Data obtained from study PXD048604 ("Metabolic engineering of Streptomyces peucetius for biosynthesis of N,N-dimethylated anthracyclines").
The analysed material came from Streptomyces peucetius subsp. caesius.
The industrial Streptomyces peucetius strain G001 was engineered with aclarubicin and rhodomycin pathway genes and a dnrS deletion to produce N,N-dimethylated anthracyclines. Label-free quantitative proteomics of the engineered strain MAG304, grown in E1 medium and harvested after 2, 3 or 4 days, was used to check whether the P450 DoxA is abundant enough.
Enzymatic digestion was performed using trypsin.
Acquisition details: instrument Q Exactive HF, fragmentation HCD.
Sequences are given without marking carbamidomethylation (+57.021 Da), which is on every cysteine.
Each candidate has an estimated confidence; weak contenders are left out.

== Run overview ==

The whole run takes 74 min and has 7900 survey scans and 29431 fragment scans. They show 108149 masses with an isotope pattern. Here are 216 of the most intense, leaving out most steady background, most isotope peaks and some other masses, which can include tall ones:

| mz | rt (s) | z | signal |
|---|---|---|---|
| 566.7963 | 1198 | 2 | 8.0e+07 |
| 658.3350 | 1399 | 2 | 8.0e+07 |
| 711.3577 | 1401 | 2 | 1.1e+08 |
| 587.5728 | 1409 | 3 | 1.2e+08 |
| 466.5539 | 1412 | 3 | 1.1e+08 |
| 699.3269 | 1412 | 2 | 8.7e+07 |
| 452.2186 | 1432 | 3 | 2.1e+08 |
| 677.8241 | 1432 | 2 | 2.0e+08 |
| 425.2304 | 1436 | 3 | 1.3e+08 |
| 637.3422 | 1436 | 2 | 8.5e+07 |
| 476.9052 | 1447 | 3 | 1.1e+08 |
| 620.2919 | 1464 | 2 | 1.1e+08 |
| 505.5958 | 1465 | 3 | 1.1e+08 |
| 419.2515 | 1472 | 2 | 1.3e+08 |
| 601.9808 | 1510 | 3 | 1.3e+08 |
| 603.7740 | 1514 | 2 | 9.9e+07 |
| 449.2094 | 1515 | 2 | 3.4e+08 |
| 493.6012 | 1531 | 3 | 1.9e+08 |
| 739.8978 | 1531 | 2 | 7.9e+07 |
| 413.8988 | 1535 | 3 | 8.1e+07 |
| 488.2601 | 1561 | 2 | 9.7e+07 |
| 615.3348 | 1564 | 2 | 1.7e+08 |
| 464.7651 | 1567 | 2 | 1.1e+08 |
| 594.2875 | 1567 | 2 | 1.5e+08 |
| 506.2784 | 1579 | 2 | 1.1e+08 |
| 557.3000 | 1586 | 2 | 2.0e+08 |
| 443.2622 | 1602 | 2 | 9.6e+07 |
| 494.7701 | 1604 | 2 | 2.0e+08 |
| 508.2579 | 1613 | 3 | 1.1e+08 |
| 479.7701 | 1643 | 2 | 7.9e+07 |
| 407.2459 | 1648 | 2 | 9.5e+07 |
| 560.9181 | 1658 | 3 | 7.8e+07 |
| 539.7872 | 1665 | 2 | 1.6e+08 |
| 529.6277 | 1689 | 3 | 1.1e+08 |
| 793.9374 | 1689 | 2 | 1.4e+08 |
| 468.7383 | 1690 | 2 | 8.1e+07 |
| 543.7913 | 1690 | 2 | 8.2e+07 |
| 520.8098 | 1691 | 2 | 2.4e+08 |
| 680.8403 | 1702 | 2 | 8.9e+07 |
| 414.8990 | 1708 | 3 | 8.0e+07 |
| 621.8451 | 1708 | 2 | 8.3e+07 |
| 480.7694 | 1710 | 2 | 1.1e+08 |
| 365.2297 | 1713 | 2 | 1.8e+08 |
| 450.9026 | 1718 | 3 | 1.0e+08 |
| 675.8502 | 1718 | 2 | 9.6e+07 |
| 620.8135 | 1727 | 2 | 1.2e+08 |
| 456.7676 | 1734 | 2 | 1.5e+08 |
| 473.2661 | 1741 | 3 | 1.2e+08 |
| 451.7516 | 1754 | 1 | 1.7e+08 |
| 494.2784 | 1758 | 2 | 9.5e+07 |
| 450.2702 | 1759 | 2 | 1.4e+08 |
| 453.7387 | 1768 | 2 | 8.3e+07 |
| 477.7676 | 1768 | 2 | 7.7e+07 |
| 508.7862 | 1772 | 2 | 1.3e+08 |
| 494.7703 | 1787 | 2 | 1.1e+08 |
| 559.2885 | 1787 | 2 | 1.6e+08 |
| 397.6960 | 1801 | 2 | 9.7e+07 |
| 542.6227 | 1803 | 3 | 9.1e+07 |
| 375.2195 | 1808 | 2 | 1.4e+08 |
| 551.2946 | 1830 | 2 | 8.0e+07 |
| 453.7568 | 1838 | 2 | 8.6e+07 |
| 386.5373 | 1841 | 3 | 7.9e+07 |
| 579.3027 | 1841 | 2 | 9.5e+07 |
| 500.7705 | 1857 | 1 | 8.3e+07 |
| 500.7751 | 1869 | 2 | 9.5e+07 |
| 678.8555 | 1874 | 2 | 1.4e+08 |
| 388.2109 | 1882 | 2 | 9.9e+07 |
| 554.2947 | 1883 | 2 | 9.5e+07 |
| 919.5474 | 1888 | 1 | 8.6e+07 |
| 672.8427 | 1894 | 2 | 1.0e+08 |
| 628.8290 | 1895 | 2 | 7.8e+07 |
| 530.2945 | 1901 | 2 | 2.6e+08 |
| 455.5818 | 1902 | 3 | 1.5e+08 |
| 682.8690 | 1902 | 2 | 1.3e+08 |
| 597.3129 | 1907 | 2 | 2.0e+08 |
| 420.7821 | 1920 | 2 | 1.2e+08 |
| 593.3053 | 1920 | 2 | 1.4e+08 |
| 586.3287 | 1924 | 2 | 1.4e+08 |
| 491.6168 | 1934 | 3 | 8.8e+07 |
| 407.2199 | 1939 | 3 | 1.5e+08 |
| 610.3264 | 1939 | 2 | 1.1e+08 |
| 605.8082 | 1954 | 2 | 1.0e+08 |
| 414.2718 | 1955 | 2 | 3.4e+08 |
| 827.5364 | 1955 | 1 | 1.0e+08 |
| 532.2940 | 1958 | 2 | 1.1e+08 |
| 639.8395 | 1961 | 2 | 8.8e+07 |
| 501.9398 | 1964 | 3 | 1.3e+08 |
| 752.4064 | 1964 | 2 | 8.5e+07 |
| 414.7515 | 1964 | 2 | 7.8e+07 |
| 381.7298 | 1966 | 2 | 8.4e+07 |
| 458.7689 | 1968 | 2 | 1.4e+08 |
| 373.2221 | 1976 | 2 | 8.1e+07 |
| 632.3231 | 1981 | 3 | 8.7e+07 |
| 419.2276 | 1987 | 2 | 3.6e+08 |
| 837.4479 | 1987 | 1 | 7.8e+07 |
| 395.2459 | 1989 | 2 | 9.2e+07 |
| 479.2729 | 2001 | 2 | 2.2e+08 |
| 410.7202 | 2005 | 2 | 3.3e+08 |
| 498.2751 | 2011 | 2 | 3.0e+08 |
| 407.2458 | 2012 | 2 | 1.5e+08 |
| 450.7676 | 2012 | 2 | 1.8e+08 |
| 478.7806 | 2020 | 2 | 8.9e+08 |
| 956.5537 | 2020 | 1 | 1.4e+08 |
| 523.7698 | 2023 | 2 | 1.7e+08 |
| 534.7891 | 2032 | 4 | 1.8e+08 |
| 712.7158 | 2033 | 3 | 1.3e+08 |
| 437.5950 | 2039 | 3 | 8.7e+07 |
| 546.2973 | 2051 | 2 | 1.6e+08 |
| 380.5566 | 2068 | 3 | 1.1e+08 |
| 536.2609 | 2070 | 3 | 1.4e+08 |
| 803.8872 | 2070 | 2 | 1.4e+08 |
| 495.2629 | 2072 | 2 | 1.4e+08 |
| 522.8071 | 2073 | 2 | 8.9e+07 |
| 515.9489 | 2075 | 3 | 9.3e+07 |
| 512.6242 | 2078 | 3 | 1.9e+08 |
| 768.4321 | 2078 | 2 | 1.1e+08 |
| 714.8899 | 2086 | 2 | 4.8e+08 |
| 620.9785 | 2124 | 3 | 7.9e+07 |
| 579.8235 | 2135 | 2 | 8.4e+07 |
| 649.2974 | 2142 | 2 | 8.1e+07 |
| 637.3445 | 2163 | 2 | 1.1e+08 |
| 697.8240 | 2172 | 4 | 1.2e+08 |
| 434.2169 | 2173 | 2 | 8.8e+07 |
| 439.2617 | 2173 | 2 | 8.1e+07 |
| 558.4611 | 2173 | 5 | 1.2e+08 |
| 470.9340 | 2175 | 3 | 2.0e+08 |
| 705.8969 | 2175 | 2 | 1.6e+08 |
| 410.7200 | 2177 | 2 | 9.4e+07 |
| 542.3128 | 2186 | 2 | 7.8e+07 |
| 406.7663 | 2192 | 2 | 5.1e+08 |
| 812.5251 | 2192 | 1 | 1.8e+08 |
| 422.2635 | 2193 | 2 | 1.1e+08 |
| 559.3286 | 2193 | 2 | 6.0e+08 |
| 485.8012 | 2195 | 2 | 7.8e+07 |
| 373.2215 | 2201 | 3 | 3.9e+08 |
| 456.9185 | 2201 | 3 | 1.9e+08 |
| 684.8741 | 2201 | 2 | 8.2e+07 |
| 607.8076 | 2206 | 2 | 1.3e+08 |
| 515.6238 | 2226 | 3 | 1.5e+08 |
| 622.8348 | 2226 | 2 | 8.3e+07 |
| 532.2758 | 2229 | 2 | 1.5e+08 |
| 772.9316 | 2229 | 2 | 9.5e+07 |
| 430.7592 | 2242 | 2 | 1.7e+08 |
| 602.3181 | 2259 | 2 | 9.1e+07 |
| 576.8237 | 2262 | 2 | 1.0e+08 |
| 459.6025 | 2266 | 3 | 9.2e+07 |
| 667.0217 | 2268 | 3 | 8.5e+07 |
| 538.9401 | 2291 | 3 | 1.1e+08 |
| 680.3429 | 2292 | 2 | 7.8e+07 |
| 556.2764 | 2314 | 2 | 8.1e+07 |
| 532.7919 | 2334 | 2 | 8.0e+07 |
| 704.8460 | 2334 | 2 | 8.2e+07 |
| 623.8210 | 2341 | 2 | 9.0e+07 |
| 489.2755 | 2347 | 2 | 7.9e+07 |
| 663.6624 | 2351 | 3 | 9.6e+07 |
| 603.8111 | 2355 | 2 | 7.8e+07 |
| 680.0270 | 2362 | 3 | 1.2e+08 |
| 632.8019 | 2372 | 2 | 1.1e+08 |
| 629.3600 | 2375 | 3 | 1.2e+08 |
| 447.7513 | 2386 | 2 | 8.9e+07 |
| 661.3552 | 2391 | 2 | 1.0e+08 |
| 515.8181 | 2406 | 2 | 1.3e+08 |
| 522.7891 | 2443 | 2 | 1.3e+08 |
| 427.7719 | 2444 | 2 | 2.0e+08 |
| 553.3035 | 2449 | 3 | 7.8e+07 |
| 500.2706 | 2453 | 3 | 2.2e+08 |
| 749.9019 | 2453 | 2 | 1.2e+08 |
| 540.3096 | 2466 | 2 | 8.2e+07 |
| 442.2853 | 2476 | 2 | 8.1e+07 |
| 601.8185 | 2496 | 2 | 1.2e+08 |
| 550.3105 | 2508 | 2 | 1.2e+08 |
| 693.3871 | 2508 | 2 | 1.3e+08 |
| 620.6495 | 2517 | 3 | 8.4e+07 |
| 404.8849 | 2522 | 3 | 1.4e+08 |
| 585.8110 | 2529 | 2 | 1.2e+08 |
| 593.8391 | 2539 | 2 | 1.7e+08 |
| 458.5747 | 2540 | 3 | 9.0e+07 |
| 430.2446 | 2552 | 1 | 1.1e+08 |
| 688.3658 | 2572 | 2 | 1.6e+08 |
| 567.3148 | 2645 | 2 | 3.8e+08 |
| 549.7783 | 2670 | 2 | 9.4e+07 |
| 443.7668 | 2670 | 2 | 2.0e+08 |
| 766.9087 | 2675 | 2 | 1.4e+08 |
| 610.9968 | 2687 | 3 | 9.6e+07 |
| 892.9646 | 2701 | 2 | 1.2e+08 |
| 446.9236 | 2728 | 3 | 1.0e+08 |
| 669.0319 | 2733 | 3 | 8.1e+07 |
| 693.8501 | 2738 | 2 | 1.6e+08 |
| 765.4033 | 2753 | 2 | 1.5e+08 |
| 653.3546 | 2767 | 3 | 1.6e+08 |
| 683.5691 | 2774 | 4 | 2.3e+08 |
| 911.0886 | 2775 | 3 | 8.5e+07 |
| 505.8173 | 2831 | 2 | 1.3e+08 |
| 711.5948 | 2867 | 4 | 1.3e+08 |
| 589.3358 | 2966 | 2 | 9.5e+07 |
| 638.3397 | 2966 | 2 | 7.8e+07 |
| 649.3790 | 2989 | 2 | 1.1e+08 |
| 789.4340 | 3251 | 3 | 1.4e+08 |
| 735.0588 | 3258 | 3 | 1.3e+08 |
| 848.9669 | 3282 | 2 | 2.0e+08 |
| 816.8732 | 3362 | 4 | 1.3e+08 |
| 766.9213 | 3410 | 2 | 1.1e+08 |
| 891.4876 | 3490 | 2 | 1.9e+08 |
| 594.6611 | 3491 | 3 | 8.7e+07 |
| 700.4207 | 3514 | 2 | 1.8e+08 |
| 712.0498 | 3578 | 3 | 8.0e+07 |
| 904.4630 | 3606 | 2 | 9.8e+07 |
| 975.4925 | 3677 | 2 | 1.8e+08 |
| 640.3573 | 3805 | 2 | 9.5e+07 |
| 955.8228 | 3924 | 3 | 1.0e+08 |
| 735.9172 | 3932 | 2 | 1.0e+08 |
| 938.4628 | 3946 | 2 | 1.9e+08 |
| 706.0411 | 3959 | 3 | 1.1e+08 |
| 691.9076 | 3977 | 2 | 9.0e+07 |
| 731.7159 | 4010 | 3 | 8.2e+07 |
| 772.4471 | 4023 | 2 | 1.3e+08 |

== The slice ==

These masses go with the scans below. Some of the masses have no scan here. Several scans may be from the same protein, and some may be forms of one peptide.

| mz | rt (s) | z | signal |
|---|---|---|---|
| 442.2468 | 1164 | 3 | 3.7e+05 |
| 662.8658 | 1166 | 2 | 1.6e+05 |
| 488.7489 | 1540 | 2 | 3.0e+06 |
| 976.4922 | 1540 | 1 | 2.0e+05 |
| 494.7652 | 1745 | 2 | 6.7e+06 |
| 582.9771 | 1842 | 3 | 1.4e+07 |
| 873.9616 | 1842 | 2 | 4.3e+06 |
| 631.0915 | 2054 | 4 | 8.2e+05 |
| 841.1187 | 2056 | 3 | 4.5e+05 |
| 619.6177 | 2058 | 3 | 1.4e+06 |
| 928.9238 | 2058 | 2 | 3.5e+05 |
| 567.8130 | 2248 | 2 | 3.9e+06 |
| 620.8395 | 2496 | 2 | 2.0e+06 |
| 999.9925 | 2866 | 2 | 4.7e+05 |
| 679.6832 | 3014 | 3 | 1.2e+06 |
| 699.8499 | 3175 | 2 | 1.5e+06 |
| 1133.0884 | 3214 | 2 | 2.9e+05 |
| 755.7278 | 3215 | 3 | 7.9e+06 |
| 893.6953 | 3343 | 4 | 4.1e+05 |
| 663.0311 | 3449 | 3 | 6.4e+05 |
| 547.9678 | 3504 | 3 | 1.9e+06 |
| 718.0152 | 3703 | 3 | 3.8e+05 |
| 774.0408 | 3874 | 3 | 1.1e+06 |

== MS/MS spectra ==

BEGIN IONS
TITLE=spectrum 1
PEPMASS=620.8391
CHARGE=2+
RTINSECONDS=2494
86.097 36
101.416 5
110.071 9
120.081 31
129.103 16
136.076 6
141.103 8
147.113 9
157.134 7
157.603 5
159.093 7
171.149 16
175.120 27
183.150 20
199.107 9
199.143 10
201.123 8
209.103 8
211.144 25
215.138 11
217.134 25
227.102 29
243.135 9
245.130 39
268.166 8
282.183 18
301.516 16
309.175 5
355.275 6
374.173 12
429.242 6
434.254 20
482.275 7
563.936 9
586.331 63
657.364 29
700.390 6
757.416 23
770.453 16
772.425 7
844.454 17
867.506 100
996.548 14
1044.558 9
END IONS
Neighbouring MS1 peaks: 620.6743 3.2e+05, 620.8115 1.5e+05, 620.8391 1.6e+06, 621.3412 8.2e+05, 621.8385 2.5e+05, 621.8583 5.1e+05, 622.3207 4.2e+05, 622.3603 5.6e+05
Fragment matches: y1 175.120, y6 586.331, y7 657.364, y8 770.453, y9 867.506, y9²⁺ 434.254, y10 996.548, b2 245.130, b3 374.173, a2 217.134, int(PL-CO) 183.150, int(PE-CO) 199.107, int(PL) 211.144, int(PE) 227.102, int(PLA) 282.183, L/I immonium 86.097, F immonium 120.081
Interpretation: FPEPLAPATAAR (confidence 99%)
Source protein: ATP-dependent dethiobiotin synthetase BioD (bioD, A0ABY6I3I5)

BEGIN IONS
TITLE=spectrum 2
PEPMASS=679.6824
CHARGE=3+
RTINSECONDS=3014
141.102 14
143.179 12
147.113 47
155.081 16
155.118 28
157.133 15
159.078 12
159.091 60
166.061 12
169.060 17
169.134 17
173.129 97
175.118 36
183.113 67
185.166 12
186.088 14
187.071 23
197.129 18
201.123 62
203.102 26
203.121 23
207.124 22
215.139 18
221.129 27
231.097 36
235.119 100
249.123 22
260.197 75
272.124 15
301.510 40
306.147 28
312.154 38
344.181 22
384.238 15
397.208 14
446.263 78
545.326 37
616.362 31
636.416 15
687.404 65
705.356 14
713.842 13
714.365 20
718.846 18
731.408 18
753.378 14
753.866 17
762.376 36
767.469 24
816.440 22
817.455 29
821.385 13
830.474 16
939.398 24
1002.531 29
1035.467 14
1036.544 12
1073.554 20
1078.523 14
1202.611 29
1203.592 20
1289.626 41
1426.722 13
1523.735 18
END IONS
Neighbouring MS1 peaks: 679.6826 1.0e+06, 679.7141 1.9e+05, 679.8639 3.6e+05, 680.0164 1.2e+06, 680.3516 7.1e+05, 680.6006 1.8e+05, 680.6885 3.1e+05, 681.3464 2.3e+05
Fragment matches: y1 147.113, y2 260.197, y4 446.263, y5 545.326, y6 616.362, y7 687.404, y8 816.440, y9 1002.531, y10 1073.554, y11 1202.611, y12 1289.626, y13 1426.722, y13²⁺ 713.842, y14 1523.735, y14²⁺ 762.376, b2 201.123, y14-H2O²⁺ 753.378, y14-NH3²⁺ 753.866, b2-H2O 183.113, b3-H2O 312.154, b11-H2O 1203.592, a2 173.129, int(GE-H2O) 169.060, int(GE) 187.071, int(TE-CO) 203.102, int(PH-CO) 207.124, int(TE) 231.097, int(PH) 235.119, int(EAA) 272.124, int(TEL) 344.181, W immonium 159.091
Interpretation: VTELAPHSEAWEAAVGELK (confidence 99%)

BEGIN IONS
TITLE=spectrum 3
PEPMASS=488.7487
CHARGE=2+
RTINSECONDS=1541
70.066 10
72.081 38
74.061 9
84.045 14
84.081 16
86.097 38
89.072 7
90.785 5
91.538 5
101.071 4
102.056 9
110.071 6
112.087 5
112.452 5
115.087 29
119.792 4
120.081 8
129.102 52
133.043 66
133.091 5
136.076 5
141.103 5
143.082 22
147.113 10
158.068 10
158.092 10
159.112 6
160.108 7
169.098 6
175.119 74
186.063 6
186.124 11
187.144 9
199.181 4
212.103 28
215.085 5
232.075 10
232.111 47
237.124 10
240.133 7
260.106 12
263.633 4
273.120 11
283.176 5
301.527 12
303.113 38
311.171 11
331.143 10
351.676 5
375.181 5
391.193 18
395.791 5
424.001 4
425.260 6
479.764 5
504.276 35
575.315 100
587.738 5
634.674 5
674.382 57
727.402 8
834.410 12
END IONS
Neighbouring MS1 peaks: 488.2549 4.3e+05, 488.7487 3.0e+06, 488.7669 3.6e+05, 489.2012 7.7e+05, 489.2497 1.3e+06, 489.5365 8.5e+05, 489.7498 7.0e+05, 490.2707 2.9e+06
Fragment matches: y1 175.119, y3 391.193, y4 504.276, y5 575.315, y6 674.382, y7 834.410, b2 143.082, b3 303.113, y1-NH3 158.092, y2-NH3 273.120, a2 115.087, int(AC) 232.075, int(CV-CO) 232.111, int(CV) 260.106, int(ACV) 331.143, V immonium 72.081, T immonium 74.061, L/I immonium 86.097, R-NH3 immonium 112.087, C(cam) immonium 133.043
Interpretation: AACVALTDR (confidence 99%)
Source protein: Beta-lactamase family protein (OGH68_10790, A0ABY6I4M3)

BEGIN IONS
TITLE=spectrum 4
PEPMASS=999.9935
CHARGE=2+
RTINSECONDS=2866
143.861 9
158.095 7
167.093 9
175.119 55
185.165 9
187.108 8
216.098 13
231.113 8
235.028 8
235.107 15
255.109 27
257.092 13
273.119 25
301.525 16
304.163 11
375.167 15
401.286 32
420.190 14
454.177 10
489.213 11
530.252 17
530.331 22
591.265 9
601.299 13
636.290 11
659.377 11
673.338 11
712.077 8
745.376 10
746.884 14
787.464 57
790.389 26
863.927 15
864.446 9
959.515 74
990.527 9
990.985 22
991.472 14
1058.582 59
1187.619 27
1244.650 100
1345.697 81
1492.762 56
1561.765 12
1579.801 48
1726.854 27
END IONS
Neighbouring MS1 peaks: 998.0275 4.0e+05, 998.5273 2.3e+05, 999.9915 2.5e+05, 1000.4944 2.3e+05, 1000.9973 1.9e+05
Fragment matches: y1 175.119, y3 401.286, y4 530.331, y5 659.377, y6 787.464, y8 959.515, y9 1058.582, y10 1187.619, y11 1244.650, y12 1345.697, y13 1492.762, y13²⁺ 746.884, y14 1579.801, y14²⁺ 790.389, y15 1726.854, y15²⁺ 863.927, b3 273.119, b4 420.190, y1-NH3 158.095, y14-H2O 1561.765, b3-H2O 255.109, b5-H2O 489.213, precursor-H2O²⁺ 990.985, precursor-NH3²⁺ 991.472, int(SQ) 216.098, int(FS) 235.107
Interpretation: GSQFSFTGEVGDKEELLR (confidence 99%)

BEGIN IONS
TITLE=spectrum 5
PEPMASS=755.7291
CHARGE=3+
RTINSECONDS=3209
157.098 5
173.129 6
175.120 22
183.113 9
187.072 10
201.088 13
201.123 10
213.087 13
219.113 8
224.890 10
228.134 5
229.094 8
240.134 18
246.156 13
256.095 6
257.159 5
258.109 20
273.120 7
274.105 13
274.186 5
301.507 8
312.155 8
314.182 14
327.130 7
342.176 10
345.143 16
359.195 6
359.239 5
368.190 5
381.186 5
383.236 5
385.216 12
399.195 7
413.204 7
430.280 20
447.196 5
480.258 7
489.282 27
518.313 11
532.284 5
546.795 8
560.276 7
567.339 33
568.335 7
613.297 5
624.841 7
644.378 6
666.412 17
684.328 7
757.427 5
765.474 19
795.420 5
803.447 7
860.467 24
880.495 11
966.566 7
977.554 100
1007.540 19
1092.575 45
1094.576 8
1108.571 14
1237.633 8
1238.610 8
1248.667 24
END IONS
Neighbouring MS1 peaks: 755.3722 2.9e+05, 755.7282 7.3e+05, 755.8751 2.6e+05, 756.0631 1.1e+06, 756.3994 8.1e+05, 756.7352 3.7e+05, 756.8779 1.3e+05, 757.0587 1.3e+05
Fragment matches: y1 175.120, y2 246.156, y3 359.239, y4 430.280, y5 567.339, y6 666.412, y7 765.474, y7²⁺ 383.236, y8 880.495, y9 977.554, y9²⁺ 489.282, y10 1092.575, y10²⁺ 546.795, y12 1248.667, y12²⁺ 624.841, y17²⁺ 795.420, b2 201.123, b2-H2O 183.113, b3-H2O 240.134, a2 173.129, int(GV) 157.098, int(GE) 187.072, int(EA) 201.088, int(DP) 213.087, int(AF) 219.113, int(GGL) 228.134, int(GGGG) 229.094, int(SGE-H2O) 256.095, int(GEA) 258.109, int(SGE) 274.105, int(VDP) 312.155, int(SGEA) 345.143
Interpretation: LSGEAFAGGGGLGVDPDVVHAIAR (confidence 99%)
Source protein: Uridylate kinase (pyrH, A0ABY6ICE9)

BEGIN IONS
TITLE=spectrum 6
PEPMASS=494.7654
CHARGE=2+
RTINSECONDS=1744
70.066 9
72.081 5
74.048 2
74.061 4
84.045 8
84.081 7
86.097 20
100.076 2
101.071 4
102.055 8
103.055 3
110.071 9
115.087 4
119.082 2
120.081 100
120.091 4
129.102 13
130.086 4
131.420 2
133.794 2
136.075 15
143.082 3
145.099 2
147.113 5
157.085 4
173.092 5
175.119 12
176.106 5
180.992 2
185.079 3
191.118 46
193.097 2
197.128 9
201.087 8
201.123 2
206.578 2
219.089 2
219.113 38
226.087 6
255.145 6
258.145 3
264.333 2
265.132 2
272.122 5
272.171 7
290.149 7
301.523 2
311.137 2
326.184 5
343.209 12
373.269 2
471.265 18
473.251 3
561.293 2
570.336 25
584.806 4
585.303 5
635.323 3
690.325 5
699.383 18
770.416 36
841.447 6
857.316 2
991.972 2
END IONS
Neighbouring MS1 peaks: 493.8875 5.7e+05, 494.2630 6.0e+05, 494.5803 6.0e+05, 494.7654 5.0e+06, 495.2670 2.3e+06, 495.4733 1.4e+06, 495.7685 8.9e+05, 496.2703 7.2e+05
Fragment matches: y1 175.119, y2 272.171, y3 343.209, y4 471.265, y5 570.336, y6 699.383, y7 770.416, y8 841.447, b2 219.113, b3 290.149, y2-NH3 255.145, y3-NH3 326.184, a2 191.118, int(AA-CO) 115.087, int(AA) 143.082, int(AE-CO) 173.092, int(AE) 201.087, int(AAE) 272.122, P immonium 70.066, V immonium 72.081, E-H2O immonium 84.045, Q immonium 101.071, E immonium 102.055, F immonium 120.081
Interpretation: FAAEVQAPR (confidence 99%)
Source protein: Beta-lactamase family protein (OGH68_10790, A0ABY6I4M3)

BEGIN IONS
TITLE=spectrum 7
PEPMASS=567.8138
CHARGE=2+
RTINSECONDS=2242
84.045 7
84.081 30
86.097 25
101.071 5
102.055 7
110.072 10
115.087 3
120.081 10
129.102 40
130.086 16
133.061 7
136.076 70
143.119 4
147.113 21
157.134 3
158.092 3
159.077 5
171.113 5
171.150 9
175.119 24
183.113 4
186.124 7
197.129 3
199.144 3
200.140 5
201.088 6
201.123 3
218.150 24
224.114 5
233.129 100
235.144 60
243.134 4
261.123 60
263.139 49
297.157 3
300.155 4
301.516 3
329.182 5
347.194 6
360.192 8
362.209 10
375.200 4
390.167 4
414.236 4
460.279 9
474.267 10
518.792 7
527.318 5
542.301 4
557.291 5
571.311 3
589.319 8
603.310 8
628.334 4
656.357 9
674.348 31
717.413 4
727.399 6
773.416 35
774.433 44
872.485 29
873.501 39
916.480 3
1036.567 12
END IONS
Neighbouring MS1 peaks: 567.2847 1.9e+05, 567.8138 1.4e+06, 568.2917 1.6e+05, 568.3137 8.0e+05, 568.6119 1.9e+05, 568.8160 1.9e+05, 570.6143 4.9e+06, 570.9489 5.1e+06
Fragment matches: y1 175.119, y3 375.200, y4 474.267, y5 603.310, y6 674.348, y7 773.416, y8 872.485, b2 263.139, b3 362.209, y1-NH3 158.092, a2 235.144, int(VAE) 300.155, E-H2O immonium 84.045, E immonium 102.055, Y immonium 136.076
Interpretation: VYVVAEVAER (confidence 99%)

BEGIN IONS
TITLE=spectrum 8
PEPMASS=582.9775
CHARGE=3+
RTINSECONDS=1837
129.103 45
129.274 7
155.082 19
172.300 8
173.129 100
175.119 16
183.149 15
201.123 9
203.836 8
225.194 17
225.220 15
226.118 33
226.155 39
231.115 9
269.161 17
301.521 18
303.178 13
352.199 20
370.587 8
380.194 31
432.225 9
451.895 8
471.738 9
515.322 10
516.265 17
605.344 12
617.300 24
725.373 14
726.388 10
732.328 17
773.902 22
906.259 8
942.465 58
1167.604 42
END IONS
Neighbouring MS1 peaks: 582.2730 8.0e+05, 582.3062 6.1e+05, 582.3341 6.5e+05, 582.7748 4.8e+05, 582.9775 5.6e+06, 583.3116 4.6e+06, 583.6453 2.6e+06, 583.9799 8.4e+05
Fragment matches: y1 175.119, y3 303.178, y4 432.225, y6 617.300, y7 732.328, y9 942.465, y9²⁺ 471.738, y11 1167.604, y14²⁺ 725.373, y15²⁺ 773.902, b2 201.123, a2 173.129, int(PG) 155.082, int(PQ) 226.118, int(PK) 226.155, int(PGPQ) 380.194, int(PGPQPK) 605.344
Interpretation: SLPGPQPKPLDANEAGR (confidence 99%)

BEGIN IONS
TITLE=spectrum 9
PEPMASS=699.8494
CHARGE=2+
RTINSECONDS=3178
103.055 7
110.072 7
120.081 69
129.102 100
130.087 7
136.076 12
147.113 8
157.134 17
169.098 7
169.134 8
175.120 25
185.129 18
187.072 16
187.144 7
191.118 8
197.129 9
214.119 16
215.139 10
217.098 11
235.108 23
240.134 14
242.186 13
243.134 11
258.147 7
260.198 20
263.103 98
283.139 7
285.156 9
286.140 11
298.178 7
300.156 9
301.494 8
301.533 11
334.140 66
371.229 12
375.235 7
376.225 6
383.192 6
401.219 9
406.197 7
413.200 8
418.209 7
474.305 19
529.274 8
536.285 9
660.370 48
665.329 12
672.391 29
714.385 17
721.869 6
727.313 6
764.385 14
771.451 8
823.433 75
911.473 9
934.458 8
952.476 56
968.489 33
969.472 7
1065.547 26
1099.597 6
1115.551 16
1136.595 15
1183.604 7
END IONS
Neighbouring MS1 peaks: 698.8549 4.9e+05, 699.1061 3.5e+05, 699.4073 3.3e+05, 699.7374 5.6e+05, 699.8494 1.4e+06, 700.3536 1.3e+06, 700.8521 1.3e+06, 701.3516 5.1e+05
Fragment matches: y1 175.120, y3 375.235, y4 474.305, y6 660.370, y7 823.433, y8 952.476, y10 1136.595, b2 263.103, b3 334.140, y8-H2O 934.458, a2 235.108, int(AL-CO) 157.134, int(AL) 185.129, int(DA) 187.072, int(LE-CO) 215.139, int(LE) 243.134, int(GEV) 286.140, int(DAL) 300.156, int(LEY) 406.197, F immonium 120.081, Y immonium 136.076
Interpretation: FDALEYGEVLSR (confidence 99%)
Source protein: Uridylate kinase (pyrH, A0ABY6ICE9)
Another precursor seems to contribute: VNAFGFVETPYR (2+), giving b2 214.119, b3 285.156, y4 536.285, y5 665.329, y8 968.489, y9 1115.551

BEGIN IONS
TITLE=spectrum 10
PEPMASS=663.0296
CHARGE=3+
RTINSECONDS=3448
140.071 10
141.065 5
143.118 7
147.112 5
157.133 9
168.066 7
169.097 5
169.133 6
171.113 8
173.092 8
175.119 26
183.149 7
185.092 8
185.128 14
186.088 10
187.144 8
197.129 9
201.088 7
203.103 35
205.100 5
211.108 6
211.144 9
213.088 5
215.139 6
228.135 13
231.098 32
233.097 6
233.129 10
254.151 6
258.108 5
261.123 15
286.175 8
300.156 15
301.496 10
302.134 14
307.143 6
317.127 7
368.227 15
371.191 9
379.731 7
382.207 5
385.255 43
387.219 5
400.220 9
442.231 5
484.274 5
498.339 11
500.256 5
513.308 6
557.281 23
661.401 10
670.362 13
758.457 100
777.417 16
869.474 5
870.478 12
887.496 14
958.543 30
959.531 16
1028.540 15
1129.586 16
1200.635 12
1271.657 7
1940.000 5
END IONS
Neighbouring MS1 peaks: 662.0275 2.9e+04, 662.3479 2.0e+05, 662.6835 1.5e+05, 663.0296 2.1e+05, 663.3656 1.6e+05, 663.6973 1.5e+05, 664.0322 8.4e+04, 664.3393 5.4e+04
Fragment matches: y1 175.119, y3 385.255, y4 498.339, y5 661.401, y6 758.457, y6²⁺ 379.731, y7 887.496, y8 958.543, b2 228.135, b4 400.220, b5 513.308, y3-NH3 368.227, y7-NH3 870.478, b2-NH3 211.108, b4-H2O 382.207, int(TAI) 286.175, int(VAE) 300.156, int(MGQ) 317.127
Interpretation: VQTAITMGQVAEPYIPLR (confidence 99%)
Source protein: Uridylate kinase (pyrH, A0ABY6ICE9)
Another precursor seems to contribute: TEALDALAATGTSLLGTSHR (3+), giving b2 231.098, b3 302.134, y4 500.256, y5 557.281, y6 670.362, y10 1028.540, y12 1200.635

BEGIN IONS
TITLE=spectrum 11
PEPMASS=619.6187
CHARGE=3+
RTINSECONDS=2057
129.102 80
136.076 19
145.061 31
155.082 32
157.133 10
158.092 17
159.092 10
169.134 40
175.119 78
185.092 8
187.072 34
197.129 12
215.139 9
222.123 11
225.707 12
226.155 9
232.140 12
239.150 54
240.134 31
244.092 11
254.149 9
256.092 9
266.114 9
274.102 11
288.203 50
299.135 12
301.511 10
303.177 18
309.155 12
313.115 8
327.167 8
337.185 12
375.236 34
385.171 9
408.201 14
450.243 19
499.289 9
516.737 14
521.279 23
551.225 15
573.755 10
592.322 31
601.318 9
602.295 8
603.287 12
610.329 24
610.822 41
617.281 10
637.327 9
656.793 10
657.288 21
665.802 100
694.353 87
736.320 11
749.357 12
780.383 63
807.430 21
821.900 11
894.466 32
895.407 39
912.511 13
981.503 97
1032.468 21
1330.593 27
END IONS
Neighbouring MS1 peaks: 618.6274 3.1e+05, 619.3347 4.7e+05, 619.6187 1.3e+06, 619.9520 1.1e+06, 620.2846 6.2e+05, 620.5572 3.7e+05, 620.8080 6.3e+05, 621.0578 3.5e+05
Fragment matches: y1 175.119, y2 232.140, y3 303.177, y4 450.243, y5 521.279, y6 592.322, y8 780.383, y9 895.407, y10 1032.468, y10²⁺ 516.737, y11²⁺ 573.755, y12²⁺ 617.281, y13 1330.593, y13²⁺ 665.802, b2 145.061, b3 274.102, y1-NH3 158.092, y13-H2O²⁺ 656.793, y13-NH3²⁺ 657.288, b3-H2O 256.092, b4-H2O 313.115, int(GEG) 244.092, int(GPV) 254.149, int(PSN) 299.135
Interpretation: SGEGPVPSNHDGMAAFAGR (confidence 99%)

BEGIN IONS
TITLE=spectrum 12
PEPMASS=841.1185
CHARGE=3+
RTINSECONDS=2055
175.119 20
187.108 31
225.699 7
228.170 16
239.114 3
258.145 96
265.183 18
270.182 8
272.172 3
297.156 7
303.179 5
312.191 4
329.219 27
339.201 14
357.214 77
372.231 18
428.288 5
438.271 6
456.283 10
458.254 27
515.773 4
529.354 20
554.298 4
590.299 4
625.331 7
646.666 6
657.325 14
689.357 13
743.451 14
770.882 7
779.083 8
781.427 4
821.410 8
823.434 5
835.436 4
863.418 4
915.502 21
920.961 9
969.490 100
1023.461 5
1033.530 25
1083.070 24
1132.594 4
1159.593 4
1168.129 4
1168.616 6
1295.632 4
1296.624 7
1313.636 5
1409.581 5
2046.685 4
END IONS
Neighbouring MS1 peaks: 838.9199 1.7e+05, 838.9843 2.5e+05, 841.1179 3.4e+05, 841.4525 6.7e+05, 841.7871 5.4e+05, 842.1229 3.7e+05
Fragment matches: y1 175.119, y4 529.354, y4²⁺ 265.183, y6 743.451, y6²⁺ 372.231, y8 915.502, y8²⁺ 458.254, y9²⁺ 515.773, y12 1313.636, y12²⁺ 657.325, y15²⁺ 770.882, y16²⁺ 821.410, y18²⁺ 920.961, y19²⁺ 969.490, y20²⁺ 1033.530, y21²⁺ 1083.070, y22²⁺ 1132.594, y23²⁺ 1168.129, y23³⁺ 779.083, b2 187.108, b3 258.145, b4 357.214, b5 456.283, y12-H2O 1295.632, y12-NH3 1296.624, b4-H2O 339.201, b5-H2O 438.271, b18-H2O²⁺ 823.434, a4 329.219, a5 428.288, precursor-NH3³⁺ 835.436, int(VK) 228.170, int(VAV) 270.182, int(PAQ) 297.156, int(PAQTGV) 554.298
Interpretation: SVAVVKPAQTGVAPGEDGDVDVVRR (confidence 99%)
Source protein: ATP-dependent dethiobiotin synthetase BioD (bioD, A0ABY6I3I5)

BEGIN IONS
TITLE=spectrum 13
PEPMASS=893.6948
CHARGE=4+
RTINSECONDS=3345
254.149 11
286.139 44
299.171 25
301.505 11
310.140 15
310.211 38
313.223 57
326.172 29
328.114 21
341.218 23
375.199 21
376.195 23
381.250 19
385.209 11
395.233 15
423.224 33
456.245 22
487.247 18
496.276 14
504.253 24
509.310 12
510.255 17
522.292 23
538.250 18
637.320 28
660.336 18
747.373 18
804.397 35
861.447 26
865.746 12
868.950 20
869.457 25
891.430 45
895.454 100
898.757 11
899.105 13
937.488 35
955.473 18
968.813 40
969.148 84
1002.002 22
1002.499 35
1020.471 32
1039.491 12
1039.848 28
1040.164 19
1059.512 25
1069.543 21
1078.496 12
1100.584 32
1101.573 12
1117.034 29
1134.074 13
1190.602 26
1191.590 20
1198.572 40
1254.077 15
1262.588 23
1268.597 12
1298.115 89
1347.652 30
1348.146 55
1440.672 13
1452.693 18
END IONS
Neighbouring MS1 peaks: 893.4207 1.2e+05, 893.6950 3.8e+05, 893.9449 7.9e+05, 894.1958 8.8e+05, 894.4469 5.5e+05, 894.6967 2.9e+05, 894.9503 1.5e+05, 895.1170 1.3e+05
Fragment matches: y3 375.199, y7 861.447, y10 1100.584, y17²⁺ 868.950, y18²⁺ 937.488, y19²⁺ 1002.002, y20²⁺ 1059.512, y21²⁺ 1117.034, y22²⁺ 1198.572, y23²⁺ 1262.588, y24²⁺ 1298.115, y24³⁺ 865.746, y25²⁺ 1347.652, y25³⁺ 898.757, y27²⁺ 1452.693, y27³⁺ 968.813, y29³⁺ 1039.491, b4 341.218, b5 456.245, y23-NH3²⁺ 1254.077, b8-H2O 747.373, a4 313.223, int(GID) 286.139, int(VAQ) 299.171, int(PDP) 310.140, int(PLV) 310.211, int(IDP) 326.172, int(DPD) 328.114, int(PLVA) 381.250, int(VGID) 385.209, int(PDPL) 423.224, int(PLVAQ) 509.310, int(PDPLV) 522.292, y17²⁺ 13C 869.457, y27³⁺ 13C 969.148, y19²⁺ 13C 1002.499, y25²⁺ 13C 1348.146
Interpretation: AVGIDPDPLVAQYDDEHGGRPAPTPAAPLFEAER (confidence 90%)

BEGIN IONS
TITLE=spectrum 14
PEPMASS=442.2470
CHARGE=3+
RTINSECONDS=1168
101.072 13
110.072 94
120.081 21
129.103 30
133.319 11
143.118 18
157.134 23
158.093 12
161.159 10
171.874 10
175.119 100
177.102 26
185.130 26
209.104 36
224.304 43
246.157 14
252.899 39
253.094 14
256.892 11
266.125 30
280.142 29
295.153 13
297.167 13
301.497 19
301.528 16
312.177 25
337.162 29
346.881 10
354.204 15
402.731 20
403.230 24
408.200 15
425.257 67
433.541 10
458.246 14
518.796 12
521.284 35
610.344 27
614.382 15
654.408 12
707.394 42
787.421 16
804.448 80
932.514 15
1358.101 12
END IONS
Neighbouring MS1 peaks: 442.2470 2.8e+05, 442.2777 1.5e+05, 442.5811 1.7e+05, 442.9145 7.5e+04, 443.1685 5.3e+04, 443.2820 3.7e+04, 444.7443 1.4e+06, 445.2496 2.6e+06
Fragment matches: y1 175.119, y2 312.177, y3 425.257, y5 610.344, y6 707.394, y6²⁺ 354.204, y7 804.448, y7²⁺ 402.731, y8 932.514, b2 185.130, b5 521.284, y1-NH3 158.093, y2-NH3 295.153, y7-NH3 787.421, y8-NH3²⁺ 458.246, a2 157.134, int(AH) 209.104, int(HQ) 266.125, int(AAH) 280.142, int(AHQ) 337.162, int(AAHQ) 408.200, Q immonium 101.072, H immonium 110.072
Interpretation: LAAHQPPGQLHR (confidence 99%)
Source protein: Isopentenyl-diphosphate Delta-isomerase (idi, A0ABY6IIV8)

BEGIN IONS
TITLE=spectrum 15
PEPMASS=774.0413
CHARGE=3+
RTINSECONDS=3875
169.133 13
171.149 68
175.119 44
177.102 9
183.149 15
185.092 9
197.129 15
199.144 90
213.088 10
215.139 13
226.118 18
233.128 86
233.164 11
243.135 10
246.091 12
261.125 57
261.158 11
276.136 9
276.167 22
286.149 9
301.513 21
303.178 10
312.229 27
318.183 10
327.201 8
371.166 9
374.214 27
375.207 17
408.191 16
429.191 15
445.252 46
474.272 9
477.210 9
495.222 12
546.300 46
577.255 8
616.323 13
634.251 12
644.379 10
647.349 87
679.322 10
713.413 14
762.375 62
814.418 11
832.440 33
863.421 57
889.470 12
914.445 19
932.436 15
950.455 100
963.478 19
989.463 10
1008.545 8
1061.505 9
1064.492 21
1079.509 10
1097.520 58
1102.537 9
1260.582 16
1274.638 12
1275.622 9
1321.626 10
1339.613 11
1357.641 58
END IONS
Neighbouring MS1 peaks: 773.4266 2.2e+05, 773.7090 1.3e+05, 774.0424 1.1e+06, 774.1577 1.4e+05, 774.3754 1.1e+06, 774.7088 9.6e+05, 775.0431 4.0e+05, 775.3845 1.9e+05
Fragment matches: y1 175.119, y2 303.178, y3 374.214, y4 445.252, y5 546.300, y6 647.349, y7 762.375, y8 863.421, y9 950.455, y10 1097.520, y11 1260.582, y12 1357.641, y12²⁺ 679.322, b2 199.144, b3 312.229, b7 644.379, b9 832.440, b10 963.478, y2-NH3 286.149, y9-H2O 932.436, y10-H2O 1079.509, a2 171.149, int(PY-CO) 233.128, int(IF-CO) 233.164, int(GMG) 246.091, int(PY) 261.125, int(IF) 261.158, int(FGA) 276.136, int(IFG) 318.183, int(PYF) 408.191, int(PYFS) 495.222
Interpretation: VVIFGAGMGMPYFSTDTTAAQR (confidence 99%)
Source protein: Uridylate kinase (pyrH, A0ABY6ICE9)

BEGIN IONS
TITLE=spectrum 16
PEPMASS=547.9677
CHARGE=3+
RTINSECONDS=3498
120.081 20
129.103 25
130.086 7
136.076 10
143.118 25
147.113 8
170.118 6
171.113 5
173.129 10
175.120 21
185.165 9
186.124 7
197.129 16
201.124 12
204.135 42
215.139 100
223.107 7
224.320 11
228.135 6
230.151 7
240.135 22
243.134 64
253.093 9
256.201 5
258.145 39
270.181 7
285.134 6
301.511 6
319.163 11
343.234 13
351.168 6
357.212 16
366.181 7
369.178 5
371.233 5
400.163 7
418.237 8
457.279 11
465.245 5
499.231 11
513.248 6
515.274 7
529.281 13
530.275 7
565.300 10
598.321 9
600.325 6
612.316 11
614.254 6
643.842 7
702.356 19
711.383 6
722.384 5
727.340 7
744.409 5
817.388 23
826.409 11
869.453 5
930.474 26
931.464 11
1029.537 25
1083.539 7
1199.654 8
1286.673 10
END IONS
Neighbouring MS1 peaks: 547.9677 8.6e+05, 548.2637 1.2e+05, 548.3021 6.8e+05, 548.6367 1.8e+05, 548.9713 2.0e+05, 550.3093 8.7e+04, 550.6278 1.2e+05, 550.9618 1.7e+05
Fragment matches: y1 147.113, y2 204.135, y3 319.163, y4 418.237, y5 565.300, y6 702.356, y7 817.388, y8 930.474, y9 1029.537, y9²⁺ 515.274, y11 1199.654, y11²⁺ 600.325, y12 1286.673, y12²⁺ 643.842, b2 243.134, y1-H2O 129.103, y1-NH3 130.086, y2-H2O 186.124, a2 215.139, int(GI-CO) 143.118, int(GI) 171.113, int(IS-CO) 173.129, int(IS) 201.124, int(ISG-H2O) 240.135, int(DH) 253.093, int(ISG) 258.145, int(GIV) 270.181, int(HF) 285.134, int(SGIV) 357.212, int(ISGI) 371.233, int(DHF) 400.163, int(VIDH) 465.245, int(DHFV) 499.231, int(IDHF) 513.248, F immonium 120.081
Interpretation: IEISGIVIDHFVDGK (confidence 99%)

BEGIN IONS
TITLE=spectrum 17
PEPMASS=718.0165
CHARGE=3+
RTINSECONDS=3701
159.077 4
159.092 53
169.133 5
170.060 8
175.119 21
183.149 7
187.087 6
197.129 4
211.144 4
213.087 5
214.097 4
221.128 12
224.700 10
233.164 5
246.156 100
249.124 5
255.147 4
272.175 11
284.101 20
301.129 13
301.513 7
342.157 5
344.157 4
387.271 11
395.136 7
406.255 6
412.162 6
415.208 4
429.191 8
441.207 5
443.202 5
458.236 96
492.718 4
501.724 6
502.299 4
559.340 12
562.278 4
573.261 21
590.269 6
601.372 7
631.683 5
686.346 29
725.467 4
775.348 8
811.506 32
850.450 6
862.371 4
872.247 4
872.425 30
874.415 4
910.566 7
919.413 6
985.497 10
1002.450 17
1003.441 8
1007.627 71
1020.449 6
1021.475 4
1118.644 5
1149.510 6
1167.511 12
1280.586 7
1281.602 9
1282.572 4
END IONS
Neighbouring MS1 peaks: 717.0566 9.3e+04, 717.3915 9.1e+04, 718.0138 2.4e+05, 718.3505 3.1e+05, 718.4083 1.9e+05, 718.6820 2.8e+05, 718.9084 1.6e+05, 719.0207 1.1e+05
Fragment matches: y1 175.119, y2 246.156, y4 458.236, y5 573.261, y6 686.346, y7 872.425, y8 985.497, b2 249.124, b4 443.202, b5 590.269, b7 775.348, b8 862.371, b9 919.413, b10 1020.449, b11 1167.511, b12 1280.586, y3-NH3 344.157, y4-NH3 441.207, b10-H2O 1002.450, b10-NH3 1003.441, b10-H2O²⁺ 501.724, b11-H2O 1149.510, a2 221.128, a4 415.208, a5 562.278, int(GT) 159.077, int(DP) 213.087, int(FGH) 342.157, W immonium 159.092
Interpretation: TFGHFGQSGTFLWIDPDAR (confidence 99%)
Source protein: Beta-lactamase family protein (OGH68_10790, A0ABY6I4M3)
Another precursor seems to contribute: WNQPVPLVDVLR (2+), giving b2 301.129, y3 387.271, y4 502.299, y7 811.506, y8 910.566, y9 1007.627

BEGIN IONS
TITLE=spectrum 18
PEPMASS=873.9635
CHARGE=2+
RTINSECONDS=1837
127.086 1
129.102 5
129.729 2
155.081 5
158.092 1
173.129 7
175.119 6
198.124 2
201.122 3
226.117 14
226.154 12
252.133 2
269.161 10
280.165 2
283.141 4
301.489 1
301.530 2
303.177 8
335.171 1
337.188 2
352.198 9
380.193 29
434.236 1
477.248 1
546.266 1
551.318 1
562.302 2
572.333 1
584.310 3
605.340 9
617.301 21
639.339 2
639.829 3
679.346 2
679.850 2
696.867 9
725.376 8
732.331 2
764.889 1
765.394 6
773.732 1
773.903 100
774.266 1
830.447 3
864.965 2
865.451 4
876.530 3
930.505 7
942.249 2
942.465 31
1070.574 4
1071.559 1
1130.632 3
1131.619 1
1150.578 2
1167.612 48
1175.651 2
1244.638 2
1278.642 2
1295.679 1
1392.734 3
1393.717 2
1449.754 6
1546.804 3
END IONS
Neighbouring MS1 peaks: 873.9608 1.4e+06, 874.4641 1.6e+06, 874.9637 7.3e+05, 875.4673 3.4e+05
Same neutral mass as scan 8, at another charge and at about the same time. Shared peaks include that scan's y1, y3, y6, y7, y9, y11, y14²⁺ and y15²⁺.
Fragment matches: y1 175.119, y3 303.177, y5 546.266, y6 617.301, y7 732.331, y9 942.465, y10 1070.574, y11 1167.612, y11²⁺ 584.310, y12 1295.679, y13 1392.734, y13²⁺ 696.867, y14 1449.754, y14²⁺ 725.376, y15 1546.804, y15²⁺ 773.903, y16²⁺ 830.447, b2 201.122, b11 1130.632, y1-NH3 158.092, y11-NH3 1150.578, y12-NH3 1278.642, y12-H2O²⁺ 639.339, y12-NH3²⁺ 639.829, y15-H2O²⁺ 764.889, y15-NH3²⁺ 765.394, b3-H2O 280.165, b4-H2O 337.188, b5-H2O 434.236, b6-H2O 562.302, a2 173.129, precursor-H2O²⁺ 864.965, precursor-NH3²⁺ 865.451, int(PG-CO) 127.086, int(PG) 155.081, int(PQ-CO) 198.124, int(PQ) 226.117, int(PK) 226.154, int(PGP) 252.133, int(GPQ) 283.141, int(PGPQ) 380.193, int(PGPQP) 477.248, int(PKPLD) 551.318, int(PGPQPK) 605.340
Interpretation: SLPGPQPKPLDANEAGR (confidence 99%)

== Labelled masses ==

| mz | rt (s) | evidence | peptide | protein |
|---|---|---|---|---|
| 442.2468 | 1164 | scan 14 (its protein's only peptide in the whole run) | LAAHQPPGQLHR | idi (rests on one peptide) |
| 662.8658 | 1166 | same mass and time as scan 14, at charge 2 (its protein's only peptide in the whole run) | LAAHQPPGQLHR | idi (rests on one peptide) |
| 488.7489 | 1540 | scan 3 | AACVALTDR | Beta-lactamase family protein (A0ABY6I4M3) |
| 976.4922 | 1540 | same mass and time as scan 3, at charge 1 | AACVALTDR | Beta-lactamase family protein (A0ABY6I4M3) |
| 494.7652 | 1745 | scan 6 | FAAEVQAPR | Beta-lactamase family protein (A0ABY6I4M3) |
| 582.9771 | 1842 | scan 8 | SLPGPQPKPLDANEAGR | - |
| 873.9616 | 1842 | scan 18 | SLPGPQPKPLDANEAGR | - |
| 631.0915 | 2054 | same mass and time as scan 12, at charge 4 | SVAVVKPAQTGVAPGEDGDVDVVRR | bioD |
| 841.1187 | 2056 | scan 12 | SVAVVKPAQTGVAPGEDGDVDVVRR | bioD |
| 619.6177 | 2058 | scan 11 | SGEGPVPSNHDGMAAFAGR | - |
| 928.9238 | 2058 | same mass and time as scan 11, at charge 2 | SGEGPVPSNHDGMAAFAGR | - |
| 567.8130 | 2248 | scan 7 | VYVVAEVAER | - |
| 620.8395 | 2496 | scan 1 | FPEPLAPATAAR | bioD |
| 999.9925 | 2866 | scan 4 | GSQFSFTGEVGDKEELLR | - |
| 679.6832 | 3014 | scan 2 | VTELAPHSEAWEAAVGELK | - |
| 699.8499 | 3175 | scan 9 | FDALEYGEVLSR | pyrH |
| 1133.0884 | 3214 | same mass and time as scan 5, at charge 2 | LSGEAFAGGGGLGVDPDVVHAIAR | pyrH |
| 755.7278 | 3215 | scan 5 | LSGEAFAGGGGLGVDPDVVHAIAR | pyrH |
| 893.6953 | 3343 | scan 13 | AVGIDPDPLVAQYDDEHGGRPAPTPAAPLFEAER | - |
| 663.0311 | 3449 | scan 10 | VQTAITMGQVAEPYIPLR | pyrH |
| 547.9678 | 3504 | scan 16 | IEISGIVIDHFVDGK | - |
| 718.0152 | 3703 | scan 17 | TFGHFGQSGTFLWIDPDAR | Beta-lactamase family protein (A0ABY6I4M3) |
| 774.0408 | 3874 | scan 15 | VVIFGAGMGMPYFSTDTTAAQR | pyrH |

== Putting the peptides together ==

- Scans 1 and 12: 2 peptides of ATP-dependent dethiobiotin synthetase BioD (bioD, A0ABY6I3I5). These scans cover residues 32-56 and 69-80 of its 237 residues.
- Scans 3, 6 and 17: 3 peptides of Beta-lactamase family protein (OGH68_10790, A0ABY6I4M3). These scans cover residues 157-165 and 221-248 of its 271 residues.
- Scans 5, 9, 10 and 15: 4 peptides of Uridylate kinase (pyrH, A0ABY6ICE9). These scans cover residues 23-46, 111-128, 138-159 and 192-203 of its 254 residues.